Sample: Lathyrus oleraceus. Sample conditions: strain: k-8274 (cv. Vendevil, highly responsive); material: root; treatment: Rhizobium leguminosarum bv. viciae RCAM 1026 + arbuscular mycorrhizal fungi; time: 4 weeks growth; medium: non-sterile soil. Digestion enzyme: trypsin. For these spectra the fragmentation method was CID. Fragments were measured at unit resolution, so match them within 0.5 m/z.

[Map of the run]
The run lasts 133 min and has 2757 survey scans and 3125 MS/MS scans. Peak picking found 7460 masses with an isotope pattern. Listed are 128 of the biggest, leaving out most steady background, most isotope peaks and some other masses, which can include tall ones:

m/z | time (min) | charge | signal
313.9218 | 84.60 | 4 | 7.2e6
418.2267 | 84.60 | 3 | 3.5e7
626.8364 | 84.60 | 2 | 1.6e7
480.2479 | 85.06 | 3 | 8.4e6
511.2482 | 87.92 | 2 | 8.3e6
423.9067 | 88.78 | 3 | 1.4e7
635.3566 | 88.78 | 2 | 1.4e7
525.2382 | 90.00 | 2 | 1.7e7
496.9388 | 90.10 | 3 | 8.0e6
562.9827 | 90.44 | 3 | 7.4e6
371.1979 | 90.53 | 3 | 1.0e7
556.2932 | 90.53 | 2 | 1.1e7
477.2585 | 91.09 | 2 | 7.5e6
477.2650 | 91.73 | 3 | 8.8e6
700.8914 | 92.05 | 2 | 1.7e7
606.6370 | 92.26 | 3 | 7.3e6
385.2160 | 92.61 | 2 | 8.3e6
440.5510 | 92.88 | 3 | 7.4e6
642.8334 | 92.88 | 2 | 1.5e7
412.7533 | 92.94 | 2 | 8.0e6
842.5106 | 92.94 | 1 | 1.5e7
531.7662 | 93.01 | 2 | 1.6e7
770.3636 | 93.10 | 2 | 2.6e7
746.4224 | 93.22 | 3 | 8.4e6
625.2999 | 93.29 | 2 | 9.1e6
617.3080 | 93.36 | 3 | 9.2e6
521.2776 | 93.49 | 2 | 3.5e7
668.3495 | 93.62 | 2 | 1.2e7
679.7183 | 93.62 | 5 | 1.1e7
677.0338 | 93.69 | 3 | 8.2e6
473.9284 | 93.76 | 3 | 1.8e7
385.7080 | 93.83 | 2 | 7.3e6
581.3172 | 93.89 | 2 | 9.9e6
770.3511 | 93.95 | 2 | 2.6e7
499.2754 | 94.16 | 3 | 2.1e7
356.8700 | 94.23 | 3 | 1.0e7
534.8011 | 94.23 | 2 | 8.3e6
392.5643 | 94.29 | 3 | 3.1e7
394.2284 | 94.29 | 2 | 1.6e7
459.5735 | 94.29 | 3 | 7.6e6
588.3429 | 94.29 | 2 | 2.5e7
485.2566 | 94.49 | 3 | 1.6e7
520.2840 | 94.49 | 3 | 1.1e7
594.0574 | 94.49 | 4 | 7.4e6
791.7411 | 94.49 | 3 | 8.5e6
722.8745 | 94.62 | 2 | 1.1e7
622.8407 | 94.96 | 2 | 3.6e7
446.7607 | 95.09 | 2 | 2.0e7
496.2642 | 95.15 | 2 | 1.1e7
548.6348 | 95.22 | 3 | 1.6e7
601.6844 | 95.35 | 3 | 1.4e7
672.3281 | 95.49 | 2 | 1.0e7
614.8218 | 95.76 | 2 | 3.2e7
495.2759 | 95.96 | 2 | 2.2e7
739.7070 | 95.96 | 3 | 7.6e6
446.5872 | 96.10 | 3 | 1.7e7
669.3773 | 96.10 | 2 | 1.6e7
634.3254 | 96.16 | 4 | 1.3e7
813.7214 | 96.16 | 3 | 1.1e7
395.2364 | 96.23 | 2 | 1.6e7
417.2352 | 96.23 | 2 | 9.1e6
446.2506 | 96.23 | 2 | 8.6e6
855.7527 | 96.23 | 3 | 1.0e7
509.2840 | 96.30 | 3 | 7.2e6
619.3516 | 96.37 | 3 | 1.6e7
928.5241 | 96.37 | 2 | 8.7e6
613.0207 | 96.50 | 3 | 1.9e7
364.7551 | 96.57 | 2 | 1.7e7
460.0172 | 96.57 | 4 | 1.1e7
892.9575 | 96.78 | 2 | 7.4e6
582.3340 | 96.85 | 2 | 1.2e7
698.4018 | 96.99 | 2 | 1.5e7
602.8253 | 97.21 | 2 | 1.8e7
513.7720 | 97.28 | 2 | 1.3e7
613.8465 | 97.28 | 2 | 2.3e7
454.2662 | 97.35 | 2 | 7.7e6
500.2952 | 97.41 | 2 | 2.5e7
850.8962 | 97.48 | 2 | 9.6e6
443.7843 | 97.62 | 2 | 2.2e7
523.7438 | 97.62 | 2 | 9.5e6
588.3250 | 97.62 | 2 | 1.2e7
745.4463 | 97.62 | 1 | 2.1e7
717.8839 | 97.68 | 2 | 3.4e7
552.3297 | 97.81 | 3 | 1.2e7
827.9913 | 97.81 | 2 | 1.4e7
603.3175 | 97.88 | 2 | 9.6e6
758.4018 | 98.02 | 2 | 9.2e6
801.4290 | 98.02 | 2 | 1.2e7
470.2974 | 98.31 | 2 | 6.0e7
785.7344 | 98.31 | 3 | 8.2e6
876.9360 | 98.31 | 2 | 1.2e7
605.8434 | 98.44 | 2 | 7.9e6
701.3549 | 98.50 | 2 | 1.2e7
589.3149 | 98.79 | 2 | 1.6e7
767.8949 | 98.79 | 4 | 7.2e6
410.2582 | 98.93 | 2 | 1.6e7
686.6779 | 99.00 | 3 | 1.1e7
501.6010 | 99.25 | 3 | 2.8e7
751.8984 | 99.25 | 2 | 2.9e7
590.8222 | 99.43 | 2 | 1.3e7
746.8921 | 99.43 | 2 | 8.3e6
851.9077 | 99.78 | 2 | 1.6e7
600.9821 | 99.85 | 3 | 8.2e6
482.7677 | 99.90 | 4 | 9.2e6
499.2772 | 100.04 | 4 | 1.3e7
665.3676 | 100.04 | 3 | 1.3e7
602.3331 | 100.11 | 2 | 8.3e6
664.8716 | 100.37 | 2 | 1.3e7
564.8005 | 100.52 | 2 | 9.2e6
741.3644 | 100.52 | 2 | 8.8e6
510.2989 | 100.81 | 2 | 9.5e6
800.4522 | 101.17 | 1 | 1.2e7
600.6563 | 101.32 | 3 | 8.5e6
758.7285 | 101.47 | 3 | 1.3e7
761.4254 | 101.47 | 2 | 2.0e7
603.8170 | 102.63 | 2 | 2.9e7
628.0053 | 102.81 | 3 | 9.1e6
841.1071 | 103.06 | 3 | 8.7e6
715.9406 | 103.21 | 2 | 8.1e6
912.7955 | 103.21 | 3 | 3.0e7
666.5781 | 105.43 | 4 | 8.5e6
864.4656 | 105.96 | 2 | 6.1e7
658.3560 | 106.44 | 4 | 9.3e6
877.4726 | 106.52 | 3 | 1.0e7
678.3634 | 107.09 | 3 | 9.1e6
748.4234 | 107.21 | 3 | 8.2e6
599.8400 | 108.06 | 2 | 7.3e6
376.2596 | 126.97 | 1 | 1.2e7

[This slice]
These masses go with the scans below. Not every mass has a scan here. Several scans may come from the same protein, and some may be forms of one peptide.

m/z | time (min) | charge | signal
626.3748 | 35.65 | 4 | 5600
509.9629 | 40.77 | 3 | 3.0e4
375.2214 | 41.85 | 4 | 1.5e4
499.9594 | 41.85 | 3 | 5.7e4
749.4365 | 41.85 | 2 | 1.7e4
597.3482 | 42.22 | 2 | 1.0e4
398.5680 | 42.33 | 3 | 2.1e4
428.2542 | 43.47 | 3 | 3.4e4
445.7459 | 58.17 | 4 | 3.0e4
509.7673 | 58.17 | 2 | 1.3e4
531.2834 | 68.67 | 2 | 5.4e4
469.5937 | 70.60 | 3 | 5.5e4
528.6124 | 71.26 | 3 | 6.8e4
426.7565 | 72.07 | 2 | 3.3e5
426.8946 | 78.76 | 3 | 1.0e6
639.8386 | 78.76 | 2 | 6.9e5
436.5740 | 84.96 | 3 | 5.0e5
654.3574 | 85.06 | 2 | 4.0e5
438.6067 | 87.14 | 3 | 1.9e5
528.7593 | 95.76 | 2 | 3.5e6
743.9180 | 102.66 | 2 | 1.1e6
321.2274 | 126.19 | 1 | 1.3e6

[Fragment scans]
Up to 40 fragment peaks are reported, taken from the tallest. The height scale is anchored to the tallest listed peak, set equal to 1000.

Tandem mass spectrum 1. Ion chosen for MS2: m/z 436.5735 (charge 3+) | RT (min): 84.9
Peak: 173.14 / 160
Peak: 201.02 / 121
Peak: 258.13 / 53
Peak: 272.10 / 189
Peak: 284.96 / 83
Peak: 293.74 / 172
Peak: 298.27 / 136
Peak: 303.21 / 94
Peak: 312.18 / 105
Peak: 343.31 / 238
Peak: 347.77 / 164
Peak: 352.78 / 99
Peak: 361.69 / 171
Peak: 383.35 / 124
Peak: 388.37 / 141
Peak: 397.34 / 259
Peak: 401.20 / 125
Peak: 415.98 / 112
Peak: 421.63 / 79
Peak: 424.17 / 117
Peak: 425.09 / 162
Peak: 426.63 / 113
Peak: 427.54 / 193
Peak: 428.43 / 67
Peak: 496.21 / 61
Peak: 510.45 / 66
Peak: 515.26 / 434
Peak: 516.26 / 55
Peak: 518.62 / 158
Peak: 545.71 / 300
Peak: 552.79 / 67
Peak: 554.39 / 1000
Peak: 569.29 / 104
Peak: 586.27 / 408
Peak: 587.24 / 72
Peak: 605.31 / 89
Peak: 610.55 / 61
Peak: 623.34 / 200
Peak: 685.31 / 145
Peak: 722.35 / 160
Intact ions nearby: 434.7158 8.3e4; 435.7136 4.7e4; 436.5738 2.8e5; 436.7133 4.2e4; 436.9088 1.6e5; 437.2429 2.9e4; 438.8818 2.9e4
Sequence: SIVHSVVANEPR (confident, 99%)
Source protein: Peroxidase (KIW84_021659, A0A9D5B5N2)
Peak assignments: y2 at 272.10 | y3 at 401.20 | y4 at 515.26 | y4++ at 258.13 | y5 at 586.27 | y5++ at 293.74 | y6 at 685.31 | y6++ at 343.31 | y10++ at 554.39 | b2 at 201.02 | b6 at 623.34 | b6++ at 312.18 | b7 at 722.35 | b7++ at 361.69 | b8++ at 397.34 | b10++ at 518.62 | b6-H2O at 605.31 | b6-H2O++ at 303.21 | b7-H2O++ at 352.78 | b8-H2O++ at 388.37 | a2 at 173.14 | y4 M+1 at 516.26 | y5 M+1 at 587.24

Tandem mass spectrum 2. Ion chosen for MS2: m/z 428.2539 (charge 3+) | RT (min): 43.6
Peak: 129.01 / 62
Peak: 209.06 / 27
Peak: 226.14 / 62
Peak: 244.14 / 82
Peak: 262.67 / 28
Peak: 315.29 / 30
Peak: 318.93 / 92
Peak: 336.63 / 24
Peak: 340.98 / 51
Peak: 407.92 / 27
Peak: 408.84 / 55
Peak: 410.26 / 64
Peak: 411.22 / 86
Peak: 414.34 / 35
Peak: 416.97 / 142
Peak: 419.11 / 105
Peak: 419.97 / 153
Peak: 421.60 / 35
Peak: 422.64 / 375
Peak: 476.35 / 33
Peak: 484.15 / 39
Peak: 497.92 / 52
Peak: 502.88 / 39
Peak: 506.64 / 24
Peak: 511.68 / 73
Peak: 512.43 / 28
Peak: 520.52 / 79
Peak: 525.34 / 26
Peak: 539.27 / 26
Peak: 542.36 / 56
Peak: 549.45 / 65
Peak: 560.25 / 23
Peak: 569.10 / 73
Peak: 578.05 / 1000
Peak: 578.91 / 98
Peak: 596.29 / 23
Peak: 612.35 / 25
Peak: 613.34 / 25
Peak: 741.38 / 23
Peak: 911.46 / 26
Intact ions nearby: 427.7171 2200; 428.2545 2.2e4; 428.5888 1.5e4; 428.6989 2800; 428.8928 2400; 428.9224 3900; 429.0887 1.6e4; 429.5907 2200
Sequence: KGLEQGKQVAPK (confident, 99%)
Source protein: Hyaluronan/mRNA-binding protein domain-containing protein (KIW84_046335, A0A9D5AT22)
Peak assignments: y2 at 244.14 | y3 at 315.29 | y4 at 414.34 | y5 at 542.36 | y10++ at 549.45 | y11++ at 578.05 | b6 at 613.34 | b7 at 741.38 | b10++ at 520.52 | y2-H2O at 226.14 | y5-NH3 at 525.34 | y8-NH3++ at 419.97 | b4-H2O at 410.26 | b4-NH3 at 411.22 | b5-NH3 at 539.27 | p-H2O+++ at 422.64

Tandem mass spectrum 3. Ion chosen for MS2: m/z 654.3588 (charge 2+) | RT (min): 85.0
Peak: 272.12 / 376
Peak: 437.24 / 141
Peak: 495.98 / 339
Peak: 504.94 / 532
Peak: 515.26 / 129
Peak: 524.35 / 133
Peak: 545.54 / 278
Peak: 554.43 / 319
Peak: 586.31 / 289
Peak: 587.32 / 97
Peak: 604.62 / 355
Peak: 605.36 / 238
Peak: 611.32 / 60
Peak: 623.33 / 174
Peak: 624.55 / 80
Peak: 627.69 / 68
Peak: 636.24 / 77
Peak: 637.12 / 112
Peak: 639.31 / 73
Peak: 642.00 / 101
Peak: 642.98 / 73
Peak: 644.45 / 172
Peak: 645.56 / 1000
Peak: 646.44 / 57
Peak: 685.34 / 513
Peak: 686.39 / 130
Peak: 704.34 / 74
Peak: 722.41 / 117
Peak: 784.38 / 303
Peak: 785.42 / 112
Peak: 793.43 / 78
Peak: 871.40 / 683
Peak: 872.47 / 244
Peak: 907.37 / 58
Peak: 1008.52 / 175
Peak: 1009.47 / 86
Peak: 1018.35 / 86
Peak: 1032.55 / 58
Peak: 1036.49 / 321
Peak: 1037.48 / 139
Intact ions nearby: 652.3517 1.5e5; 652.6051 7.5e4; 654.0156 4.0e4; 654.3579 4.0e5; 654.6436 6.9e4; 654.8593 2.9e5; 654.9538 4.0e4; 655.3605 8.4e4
The same neutral mass as scan 1, at another charge and at about the same time. The peaks in common include that scan's b6, b7, y2, y4, y5, y6 and y10++.
Sequence: SIVHSVVANEPR (confident, 99%)
Source protein: Peroxidase (KIW84_021659, A0A9D5B5N2)
Peak assignments: y2 at 272.12 | y4 at 515.26 | y5 at 586.31 | y6 at 685.34 | y7 at 784.38 | y8 at 871.40 | y9 at 1008.52 | y9++ at 504.94 | y10++ at 554.43 | y11++ at 611.32 | b4 at 437.24 | b5 at 524.35 | b6 at 623.33 | b7 at 722.41 | b8 at 793.43 | b9 at 907.37 | b10 at 1036.49 | b6-H2O at 605.36 | b7-H2O at 704.34 | p-H2O++ at 645.56 | y5 M+1 at 587.32 | y6 M+1 at 686.39 | y7 M+1 at 785.42 | y8 M+1 at 872.47 | y9 M+1 at 1009.47 | b10 M+1 at 1037.48

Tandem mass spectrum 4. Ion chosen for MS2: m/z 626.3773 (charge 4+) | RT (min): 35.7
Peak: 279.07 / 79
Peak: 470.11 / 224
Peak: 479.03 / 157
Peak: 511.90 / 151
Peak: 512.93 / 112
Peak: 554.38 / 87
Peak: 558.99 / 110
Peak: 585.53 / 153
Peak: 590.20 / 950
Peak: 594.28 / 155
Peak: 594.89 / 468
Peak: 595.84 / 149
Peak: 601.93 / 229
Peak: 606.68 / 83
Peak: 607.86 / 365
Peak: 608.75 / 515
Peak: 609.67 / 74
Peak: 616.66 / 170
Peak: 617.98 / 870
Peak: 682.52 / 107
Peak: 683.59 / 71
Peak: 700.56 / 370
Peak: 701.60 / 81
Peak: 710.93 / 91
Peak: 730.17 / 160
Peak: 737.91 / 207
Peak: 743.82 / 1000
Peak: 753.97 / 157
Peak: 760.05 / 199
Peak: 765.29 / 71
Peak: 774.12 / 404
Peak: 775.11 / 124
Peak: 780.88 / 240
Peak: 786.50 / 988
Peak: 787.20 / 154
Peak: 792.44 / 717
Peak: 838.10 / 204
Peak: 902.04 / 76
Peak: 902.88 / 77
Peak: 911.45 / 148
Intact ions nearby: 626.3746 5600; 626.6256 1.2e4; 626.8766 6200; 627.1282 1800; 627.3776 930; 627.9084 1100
Sequence: unknown

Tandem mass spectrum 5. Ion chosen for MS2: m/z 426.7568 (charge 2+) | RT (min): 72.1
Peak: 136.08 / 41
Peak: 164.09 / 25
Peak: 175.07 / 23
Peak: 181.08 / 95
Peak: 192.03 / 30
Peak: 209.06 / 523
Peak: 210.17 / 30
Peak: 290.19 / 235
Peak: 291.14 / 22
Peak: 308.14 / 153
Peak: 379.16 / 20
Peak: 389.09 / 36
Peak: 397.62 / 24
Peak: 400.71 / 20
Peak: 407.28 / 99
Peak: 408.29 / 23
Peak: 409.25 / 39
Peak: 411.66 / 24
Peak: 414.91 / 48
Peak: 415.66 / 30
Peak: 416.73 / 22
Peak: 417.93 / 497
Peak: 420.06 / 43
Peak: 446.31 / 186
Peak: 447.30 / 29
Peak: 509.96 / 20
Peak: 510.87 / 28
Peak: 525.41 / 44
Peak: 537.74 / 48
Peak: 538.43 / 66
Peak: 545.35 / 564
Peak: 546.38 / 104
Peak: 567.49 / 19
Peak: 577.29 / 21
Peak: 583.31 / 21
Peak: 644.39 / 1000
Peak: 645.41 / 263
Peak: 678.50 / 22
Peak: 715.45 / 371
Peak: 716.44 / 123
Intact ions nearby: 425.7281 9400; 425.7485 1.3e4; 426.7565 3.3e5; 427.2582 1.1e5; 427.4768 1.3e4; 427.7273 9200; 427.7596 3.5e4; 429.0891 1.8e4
Sequence: HAVVGLTR (confident, 99%)
Source protein: Secoisolariciresinol dehydrogenase-like (KIW84_073470, A0A9D4ZYN8)
Peak assignments: y1 at 175.07 | y4 at 446.31 | y5 at 545.35 | y6 at 644.39 | y7 at 715.45 | b2 at 209.06 | b3 at 308.14 | b4 at 407.28 | b6 at 577.29 | b7 at 678.50 | b3-H2O at 290.19 | a2 at 181.08 | p-H2O++ at 417.93 | b4 M+1 at 408.29 | y4 M+1 at 447.30 | y5 M+1 at 546.38 | y6 M+1 at 645.41 | y7 M+1 at 716.44

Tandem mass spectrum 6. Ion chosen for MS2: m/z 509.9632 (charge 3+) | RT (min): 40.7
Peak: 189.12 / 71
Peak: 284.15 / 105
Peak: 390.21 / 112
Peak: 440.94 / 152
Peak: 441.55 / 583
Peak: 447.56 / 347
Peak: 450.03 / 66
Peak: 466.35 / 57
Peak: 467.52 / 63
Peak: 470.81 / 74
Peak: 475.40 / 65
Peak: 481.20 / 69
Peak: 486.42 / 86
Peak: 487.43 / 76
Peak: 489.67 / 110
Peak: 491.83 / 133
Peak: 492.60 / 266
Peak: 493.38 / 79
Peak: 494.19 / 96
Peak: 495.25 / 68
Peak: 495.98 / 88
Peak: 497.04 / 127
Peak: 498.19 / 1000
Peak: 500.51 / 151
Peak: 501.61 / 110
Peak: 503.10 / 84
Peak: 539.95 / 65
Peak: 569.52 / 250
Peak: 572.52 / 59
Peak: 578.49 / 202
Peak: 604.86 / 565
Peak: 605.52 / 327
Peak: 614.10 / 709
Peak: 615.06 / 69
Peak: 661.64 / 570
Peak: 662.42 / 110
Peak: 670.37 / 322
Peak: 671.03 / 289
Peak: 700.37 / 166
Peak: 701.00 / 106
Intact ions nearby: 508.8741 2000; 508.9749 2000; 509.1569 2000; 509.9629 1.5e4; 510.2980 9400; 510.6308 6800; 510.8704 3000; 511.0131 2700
Sequence: STIAEKTPAEKKPK (fairly confident, 90%)
Source protein: a variant or close relative of Histone H2B (KIW84_075975, A0A9D4VWT4)
Peak assignments: y4 at 500.51 | y6 at 700.37 | y10++ at 578.49 | y11++ at 614.10 | y12++ at 670.37 | y12+++ at 447.56 | y13+++ at 481.20 | b2 at 189.12 | b3-H2O at 284.15

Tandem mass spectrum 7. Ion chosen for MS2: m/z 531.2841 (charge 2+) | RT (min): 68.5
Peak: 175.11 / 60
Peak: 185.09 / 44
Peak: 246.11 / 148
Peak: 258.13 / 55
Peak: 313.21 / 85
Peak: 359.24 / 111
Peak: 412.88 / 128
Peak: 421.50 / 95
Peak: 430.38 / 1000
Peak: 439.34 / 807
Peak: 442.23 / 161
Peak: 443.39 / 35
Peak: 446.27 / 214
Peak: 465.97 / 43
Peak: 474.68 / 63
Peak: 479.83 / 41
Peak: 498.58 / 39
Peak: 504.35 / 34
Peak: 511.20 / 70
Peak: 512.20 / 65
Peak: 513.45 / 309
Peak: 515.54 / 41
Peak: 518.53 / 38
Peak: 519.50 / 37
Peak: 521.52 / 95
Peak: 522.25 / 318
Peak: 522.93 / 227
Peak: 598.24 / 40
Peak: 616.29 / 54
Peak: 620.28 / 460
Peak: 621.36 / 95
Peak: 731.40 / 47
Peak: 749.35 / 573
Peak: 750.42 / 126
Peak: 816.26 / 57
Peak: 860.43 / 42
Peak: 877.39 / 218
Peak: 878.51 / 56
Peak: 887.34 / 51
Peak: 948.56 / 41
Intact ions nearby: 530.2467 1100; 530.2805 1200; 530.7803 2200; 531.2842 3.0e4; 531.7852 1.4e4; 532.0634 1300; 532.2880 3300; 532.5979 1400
Sequence: LAQESSSLAR (confident, 99%)
Source protein: a variant or close relative of Histone H2B (KIW84_075975, A0A9D4VWT4)
Peak assignments: y1 at 175.11 | y2 at 246.11 | y3 at 359.24 | y4 at 446.27 | y6 at 620.28 | y7 at 749.35 | y8 at 877.39 | y8++ at 439.34 | y9 at 948.56 | y9++ at 474.68 | b2 at 185.09 | b3 at 313.21 | b4 at 442.23 | b6 at 616.29 | b8 at 816.26 | b9 at 887.34 | y5-H2O++ at 258.13 | y7-H2O at 731.40 | y8-NH3 at 860.43 | y8-H2O++ at 430.38 | b5-H2O at 511.20 | b6-H2O at 598.24 | p-H2O++ at 522.25 | b4 M+1 at 443.39 | y6 M+1 at 621.36 | y7 M+1 at 750.42 | y8 M+1 at 878.51

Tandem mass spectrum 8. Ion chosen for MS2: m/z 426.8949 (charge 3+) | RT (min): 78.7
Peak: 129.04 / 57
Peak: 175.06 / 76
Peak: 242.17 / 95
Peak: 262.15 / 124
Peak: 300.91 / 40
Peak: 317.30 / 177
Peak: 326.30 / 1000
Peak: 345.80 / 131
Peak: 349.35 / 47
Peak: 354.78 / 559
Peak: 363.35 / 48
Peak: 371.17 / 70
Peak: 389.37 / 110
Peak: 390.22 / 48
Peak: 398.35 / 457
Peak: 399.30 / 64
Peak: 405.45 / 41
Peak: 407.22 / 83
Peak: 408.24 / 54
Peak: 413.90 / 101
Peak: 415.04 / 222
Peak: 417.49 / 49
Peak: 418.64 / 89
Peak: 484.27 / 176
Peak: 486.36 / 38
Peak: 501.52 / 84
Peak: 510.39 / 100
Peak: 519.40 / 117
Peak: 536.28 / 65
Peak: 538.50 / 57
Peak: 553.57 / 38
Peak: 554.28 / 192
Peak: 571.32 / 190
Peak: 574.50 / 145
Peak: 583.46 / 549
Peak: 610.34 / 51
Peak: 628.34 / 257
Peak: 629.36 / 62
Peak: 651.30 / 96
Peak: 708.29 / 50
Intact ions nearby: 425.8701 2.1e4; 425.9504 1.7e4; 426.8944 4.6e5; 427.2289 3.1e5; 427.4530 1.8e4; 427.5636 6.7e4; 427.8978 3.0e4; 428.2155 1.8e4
Sequence: IKELSGPEYSR (confident, 99%)
Source protein: Chalcone-flavonone isomerase family protein (KIW84_066406, A0A9D5ADT0)
Peak assignments: y1 at 175.06 | y2 at 262.15 | y4 at 554.28 | y5 at 651.30 | y5++ at 326.30 | y6 at 708.29 | y6++ at 354.78 | y7++ at 398.35 | y9++ at 519.40 | y10++ at 583.46 | b2 at 242.17 | b3 at 371.17 | b4 at 484.27 | b5 at 571.32 | b6 at 628.34 | b7++ at 363.35 | y3-H2O at 407.22 | y4-H2O at 536.28 | y5-H2O++ at 317.30 | y6-H2O++ at 345.80 | y9-H2O++ at 510.39 | y10-H2O++ at 574.50 | b6-H2O at 610.34 | b8-H2O++ at 418.64 | y10+++ or y7-H2O++ at 389.37 | b6 M+1 at 629.36

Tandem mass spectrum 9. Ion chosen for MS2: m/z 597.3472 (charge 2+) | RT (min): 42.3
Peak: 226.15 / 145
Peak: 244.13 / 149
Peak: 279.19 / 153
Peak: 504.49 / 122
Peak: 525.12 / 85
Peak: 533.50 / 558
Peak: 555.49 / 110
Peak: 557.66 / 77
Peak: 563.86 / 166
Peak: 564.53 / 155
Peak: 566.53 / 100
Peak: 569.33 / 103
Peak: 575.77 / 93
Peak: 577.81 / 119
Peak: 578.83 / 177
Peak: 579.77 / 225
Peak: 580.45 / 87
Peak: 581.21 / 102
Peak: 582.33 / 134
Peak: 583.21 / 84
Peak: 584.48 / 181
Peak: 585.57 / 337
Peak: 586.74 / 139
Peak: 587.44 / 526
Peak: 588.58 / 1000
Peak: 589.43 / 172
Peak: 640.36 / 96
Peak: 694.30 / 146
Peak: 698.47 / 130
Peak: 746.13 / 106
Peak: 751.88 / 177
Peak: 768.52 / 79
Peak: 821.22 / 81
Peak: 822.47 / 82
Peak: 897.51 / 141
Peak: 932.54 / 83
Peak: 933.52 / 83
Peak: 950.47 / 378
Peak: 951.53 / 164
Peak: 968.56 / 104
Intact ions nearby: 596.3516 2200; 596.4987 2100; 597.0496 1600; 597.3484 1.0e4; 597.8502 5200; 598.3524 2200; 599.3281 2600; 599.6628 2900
Sequence: KPAEKAPVEPK (confident, 99%)
Source protein: a variant or close relative of Histone H2B (KIW84_075975, A0A9D4VWT4)
Peak assignments: y2 at 244.13 | y5 at 569.33 | y6 at 640.36 | y7 at 768.52 | y8 at 897.51 | y9 at 968.56 | y10++ at 533.50 | b2 at 226.15 | b9 at 950.47 | b3-H2O at 279.19 | b9-H2O at 932.54 | b9-NH3 at 933.52 | p-H2O++ at 588.58 | b9 M+1 at 951.53

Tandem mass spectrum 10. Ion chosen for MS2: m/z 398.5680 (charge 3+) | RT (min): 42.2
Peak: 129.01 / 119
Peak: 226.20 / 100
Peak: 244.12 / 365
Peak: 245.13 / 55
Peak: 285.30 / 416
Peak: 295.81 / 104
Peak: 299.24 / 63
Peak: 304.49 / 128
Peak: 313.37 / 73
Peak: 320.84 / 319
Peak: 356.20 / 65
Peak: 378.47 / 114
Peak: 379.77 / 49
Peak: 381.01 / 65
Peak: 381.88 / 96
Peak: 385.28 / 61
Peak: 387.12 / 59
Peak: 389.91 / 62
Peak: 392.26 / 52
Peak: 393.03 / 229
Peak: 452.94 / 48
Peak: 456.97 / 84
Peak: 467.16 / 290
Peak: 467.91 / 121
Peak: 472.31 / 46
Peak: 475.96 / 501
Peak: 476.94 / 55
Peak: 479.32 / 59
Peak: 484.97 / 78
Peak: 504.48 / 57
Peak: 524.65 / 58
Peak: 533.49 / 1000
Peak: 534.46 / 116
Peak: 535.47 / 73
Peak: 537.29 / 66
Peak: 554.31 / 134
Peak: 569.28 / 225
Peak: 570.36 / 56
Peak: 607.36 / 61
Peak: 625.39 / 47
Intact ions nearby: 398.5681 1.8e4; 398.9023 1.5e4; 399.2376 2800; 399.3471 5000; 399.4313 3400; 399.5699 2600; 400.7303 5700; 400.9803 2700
The same neutral mass as scan 9, at another charge and at about the same time. Shared peaks include that scan's b2, y2, y5 and y10++.
Sequence: KPAEKAPVEPK (confident, 99%)
Source protein: a variant or close relative of Histone H2B (KIW84_075975, A0A9D4VWT4)
Peak assignments: y2 at 244.12 | y4 at 472.31 | y5 at 569.28 | y5++ at 285.30 | y6++ at 320.84 | y9++ at 484.97 | y10++ at 533.49 | b2 at 226.20 | b5 at 554.31 | b6 at 625.39 | b6++ at 313.37 | b9++ at 475.96 | y1-H2O at 129.01 | b6-H2O at 607.36 | y5 M+1 at 570.36

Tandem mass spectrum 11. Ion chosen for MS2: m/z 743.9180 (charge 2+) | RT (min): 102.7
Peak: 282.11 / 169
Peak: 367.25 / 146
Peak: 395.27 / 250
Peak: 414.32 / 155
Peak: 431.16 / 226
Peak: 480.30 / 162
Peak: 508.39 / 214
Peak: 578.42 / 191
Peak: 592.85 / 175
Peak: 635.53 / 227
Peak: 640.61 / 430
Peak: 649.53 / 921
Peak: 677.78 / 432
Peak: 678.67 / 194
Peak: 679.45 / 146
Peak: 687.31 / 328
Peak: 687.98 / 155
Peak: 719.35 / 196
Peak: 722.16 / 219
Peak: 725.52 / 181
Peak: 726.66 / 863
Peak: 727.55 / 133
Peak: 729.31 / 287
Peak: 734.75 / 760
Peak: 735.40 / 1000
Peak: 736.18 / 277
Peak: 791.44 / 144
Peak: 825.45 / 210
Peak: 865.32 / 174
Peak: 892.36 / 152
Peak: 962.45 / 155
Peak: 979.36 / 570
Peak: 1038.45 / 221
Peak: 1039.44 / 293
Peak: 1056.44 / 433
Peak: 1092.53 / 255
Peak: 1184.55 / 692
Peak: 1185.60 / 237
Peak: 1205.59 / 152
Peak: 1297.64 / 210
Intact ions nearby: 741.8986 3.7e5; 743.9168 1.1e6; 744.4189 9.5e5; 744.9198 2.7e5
Sequence: LPALLNEGTFKIGN (confident, 99%)
Source protein: Chalcone-flavonone isomerase family protein (KIW84_066406, A0A9D5ADT0)
Peak assignments: y4 at 431.16 | y5 at 578.42 | y8 at 865.32 | y9 at 979.36 | y10 at 1092.53 | y11 at 1205.59 | y13++ at 687.31 | b3 at 282.11 | b4 at 395.27 | b5 at 508.39 | b10 at 1056.44 | b11 at 1184.55 | b11++ at 592.85 | b12 at 1297.64 | b12++ at 649.53 | b13++ at 677.78 | y7-NH3 at 719.35 | y9-NH3 at 962.45 | b9-NH3 at 892.36 | b10-H2O at 1038.45 | b10-NH3 at 1039.44 | a4 at 367.25 | a5 at 480.30 | p-H2O++ at 734.75 | b11 M+1 at 1185.60

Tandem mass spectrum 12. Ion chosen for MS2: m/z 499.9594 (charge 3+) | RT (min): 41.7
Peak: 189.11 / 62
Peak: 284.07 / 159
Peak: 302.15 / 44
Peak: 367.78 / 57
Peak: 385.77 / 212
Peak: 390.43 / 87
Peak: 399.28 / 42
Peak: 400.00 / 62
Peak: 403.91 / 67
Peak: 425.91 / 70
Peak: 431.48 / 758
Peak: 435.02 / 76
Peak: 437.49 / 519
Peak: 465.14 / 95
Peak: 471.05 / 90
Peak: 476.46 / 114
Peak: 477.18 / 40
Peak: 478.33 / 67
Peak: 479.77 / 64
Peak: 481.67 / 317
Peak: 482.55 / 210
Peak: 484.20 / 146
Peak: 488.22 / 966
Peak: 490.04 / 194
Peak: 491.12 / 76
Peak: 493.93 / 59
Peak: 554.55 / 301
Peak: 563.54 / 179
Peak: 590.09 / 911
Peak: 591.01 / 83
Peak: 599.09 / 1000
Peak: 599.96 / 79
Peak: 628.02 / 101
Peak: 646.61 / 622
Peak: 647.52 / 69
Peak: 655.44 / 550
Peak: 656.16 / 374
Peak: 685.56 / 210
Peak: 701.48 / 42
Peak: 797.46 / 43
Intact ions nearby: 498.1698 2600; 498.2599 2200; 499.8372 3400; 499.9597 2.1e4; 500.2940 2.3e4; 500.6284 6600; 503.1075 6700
Sequence: TTVAEKAPAEKKPK (fairly confident, 90%)
Source protein: Histone H2B (KIW84_075975, A0A9D4VWT4)
Peak assignments: y7 at 797.46 | y7++ at 399.28 | y10++ at 563.54 | y11++ at 599.09 | b3 at 302.15 | b7 at 701.48 | b12++ at 628.02 | y9-H2O++ at 490.04 | b3-H2O at 284.07 | b5-H2O at 484.20

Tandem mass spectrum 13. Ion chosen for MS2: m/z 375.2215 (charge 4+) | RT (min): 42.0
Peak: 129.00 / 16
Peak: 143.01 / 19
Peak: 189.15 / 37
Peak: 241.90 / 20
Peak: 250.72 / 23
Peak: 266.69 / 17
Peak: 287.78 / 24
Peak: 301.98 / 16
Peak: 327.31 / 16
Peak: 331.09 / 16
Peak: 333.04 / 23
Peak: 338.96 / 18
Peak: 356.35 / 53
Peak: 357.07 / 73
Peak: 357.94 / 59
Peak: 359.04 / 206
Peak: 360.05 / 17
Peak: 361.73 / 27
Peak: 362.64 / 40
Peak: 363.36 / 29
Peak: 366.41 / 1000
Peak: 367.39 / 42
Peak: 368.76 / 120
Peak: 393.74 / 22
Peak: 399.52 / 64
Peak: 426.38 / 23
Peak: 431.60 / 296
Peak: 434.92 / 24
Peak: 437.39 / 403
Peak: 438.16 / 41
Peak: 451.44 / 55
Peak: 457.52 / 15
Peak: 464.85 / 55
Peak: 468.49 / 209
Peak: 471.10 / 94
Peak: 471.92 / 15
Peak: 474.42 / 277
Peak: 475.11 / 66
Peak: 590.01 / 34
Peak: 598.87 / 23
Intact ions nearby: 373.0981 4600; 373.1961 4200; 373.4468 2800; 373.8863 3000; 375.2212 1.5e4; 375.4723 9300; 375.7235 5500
Sequence: TTVAEKAPAEKKPK (fairly confident, 90%)
Source protein: Histone H2B (KIW84_075975, A0A9D4VWT4)
Peak assignments: y8++ at 434.92 | y11++ at 598.87

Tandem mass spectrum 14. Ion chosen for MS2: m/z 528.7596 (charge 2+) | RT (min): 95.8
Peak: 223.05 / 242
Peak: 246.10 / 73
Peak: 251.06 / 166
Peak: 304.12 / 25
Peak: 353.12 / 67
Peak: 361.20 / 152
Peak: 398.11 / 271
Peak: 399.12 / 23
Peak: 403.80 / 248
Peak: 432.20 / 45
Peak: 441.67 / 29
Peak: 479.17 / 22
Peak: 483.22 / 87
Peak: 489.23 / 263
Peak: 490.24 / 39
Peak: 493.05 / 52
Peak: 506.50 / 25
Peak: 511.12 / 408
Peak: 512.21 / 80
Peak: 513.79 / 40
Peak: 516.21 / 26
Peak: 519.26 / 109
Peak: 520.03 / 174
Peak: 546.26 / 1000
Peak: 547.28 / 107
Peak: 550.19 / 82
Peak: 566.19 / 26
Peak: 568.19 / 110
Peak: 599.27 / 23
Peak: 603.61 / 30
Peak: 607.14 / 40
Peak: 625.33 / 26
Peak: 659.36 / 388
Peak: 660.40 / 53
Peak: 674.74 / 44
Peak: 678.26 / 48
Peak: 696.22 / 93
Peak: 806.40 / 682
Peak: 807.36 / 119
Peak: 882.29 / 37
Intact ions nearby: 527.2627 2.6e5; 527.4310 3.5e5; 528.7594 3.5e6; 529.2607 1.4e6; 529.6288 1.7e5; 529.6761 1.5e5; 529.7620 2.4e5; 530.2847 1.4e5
Sequence: SYFLGGAGER (confident, 99%)
Source protein: Chalcone-flavonone isomerase family protein (KIW84_066406, A0A9D5ADT0)
Peak assignments: y2 at 304.12 | y3 at 361.20 | y4 at 432.20 | y5 at 489.23 | y6 at 546.26 | y7 at 659.36 | y8 at 806.40 | y8++ at 403.80 | b2 at 251.06 | b3 at 398.11 | b4 at 511.12 | b5 at 568.19 | b6 at 625.33 | b7 at 696.22 | b9 at 882.29 | b5-H2O at 550.19 | b7-H2O at 678.26 | a2 at 223.05 | a4 at 483.22 | p-H2O++ at 520.03 | b3 M+1 at 399.12 | y5 M+1 at 490.24 | b4 M+1 at 512.21 | y6 M+1 at 547.28 | y7 M+1 at 660.40 | y8 M+1 at 807.36

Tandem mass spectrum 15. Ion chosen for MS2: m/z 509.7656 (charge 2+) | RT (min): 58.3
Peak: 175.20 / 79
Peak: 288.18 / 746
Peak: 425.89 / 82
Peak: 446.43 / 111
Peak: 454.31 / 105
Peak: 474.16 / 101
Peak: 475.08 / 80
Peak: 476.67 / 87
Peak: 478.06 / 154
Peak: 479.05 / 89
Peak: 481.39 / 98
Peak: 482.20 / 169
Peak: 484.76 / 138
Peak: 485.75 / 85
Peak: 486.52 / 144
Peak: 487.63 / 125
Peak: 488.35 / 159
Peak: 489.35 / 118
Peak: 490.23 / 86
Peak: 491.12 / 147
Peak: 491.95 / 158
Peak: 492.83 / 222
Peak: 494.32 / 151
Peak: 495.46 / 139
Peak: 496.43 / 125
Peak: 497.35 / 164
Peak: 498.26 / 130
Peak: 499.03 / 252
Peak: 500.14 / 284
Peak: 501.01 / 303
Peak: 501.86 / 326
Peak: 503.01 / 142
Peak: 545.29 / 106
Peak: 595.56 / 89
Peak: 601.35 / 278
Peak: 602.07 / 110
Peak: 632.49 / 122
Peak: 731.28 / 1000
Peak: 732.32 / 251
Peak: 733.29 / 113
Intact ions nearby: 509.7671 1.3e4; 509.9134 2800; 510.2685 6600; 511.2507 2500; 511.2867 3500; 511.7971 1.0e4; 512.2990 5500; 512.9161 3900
Sequence: no reliable match

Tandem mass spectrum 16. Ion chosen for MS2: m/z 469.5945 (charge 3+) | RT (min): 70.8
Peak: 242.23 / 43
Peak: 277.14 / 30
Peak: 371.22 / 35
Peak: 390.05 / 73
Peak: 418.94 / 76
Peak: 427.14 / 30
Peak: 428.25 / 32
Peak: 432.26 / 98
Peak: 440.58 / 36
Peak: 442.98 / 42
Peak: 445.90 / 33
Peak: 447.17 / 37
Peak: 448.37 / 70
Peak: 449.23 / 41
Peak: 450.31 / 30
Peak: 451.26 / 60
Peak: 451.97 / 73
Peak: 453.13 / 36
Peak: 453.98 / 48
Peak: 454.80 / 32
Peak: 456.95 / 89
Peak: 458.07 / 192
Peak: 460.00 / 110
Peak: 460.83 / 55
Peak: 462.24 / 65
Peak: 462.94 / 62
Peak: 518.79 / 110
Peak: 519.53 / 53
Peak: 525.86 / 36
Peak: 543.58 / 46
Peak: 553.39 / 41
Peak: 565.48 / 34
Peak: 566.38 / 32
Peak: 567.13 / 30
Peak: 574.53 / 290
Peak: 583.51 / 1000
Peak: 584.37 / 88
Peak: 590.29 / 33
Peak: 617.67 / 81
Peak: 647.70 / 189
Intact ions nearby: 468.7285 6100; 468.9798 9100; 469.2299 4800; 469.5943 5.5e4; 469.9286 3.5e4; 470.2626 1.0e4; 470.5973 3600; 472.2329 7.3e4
Against scan 8, the neutral mass is about 128.10 Da heavier. Recurring here: that scan's b2 and b3. Shifted by that mass, divided by the ion's charge: that scan's y9++ to 583.51 (y10++ here), y10++ to 647.70 (y11++ here).
Sequence: IKELSGPEYSRK (confident, 99%)
Source protein: Chalcone-flavonone isomerase family protein (KIW84_066406, A0A9D5ADT0)
Peak assignments: y9++ at 518.79 | y10++ at 583.51 | y11++ at 647.70 | y11+++ at 432.26 | b2 at 242.23 | b3 at 371.22 | y10-H2O++ at 574.53

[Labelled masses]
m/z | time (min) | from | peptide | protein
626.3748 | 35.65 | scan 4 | unknown | -
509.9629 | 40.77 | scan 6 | STIAEKTPAEKKPK | a variant or close relative of Histone H2B (A0A9D4VWT4)
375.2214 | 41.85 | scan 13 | TTVAEKAPAEKKPK | Histone H2B (A0A9D4VWT4)
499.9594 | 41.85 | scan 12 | TTVAEKAPAEKKPK | Histone H2B (A0A9D4VWT4)
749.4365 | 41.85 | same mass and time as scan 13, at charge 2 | TTVAEKAPAEKKPK | Histone H2B (A0A9D4VWT4)
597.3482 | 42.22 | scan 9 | KPAEKAPVEPK | a variant or close relative of Histone H2B (A0A9D4VWT4)
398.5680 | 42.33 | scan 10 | KPAEKAPVEPK | a variant or close relative of Histone H2B (A0A9D4VWT4)
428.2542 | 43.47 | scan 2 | KGLEQGKQVAPK | Hyaluronan/mRNA-binding protein domain-containing protein (A0A9D5AT22)
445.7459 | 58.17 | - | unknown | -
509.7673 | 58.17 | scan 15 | unknown | -
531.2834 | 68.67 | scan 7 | LAQESSSLAR | a variant or close relative of Histone H2B (A0A9D4VWT4)
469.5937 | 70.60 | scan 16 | IKELSGPEYSRK | Chalcone-flavonone isomerase family protein (A0A9D5ADT0)
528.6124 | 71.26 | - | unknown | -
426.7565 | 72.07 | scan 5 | HAVVGLTR | Secoisolariciresinol dehydrogenase-like (A0A9D4ZYN8)
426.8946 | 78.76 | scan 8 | IKELSGPEYSR | Chalcone-flavonone isomerase family protein (A0A9D5ADT0)
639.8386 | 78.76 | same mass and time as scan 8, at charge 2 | IKELSGPEYSR | Chalcone-flavonone isomerase family protein (A0A9D5ADT0)
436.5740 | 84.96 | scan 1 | SIVHSVVANEPR | Peroxidase (A0A9D5B5N2)
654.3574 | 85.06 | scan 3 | SIVHSVVANEPR | Peroxidase (A0A9D5B5N2)
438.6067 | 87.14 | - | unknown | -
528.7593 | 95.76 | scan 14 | SYFLGGAGER | Chalcone-flavonone isomerase family protein (A0A9D5ADT0)
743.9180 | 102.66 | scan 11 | LPALLNEGTFKIGN | Chalcone-flavonone isomerase family protein (A0A9D5ADT0)
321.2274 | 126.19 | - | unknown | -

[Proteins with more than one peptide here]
- Scans 6, 7, 9, 10, 12 and 13: 4 peptides of Histone H2B (KIW84_075975, A0A9D4VWT4) or of its close relatives.
- Scans 8, 11, 14 and 16: 4 peptides of Chalcone-flavonone isomerase family protein (KIW84_066406, A0A9D5ADT0). These scans cover residues 29-38, 100-111 and 211-224 of its 224 residues.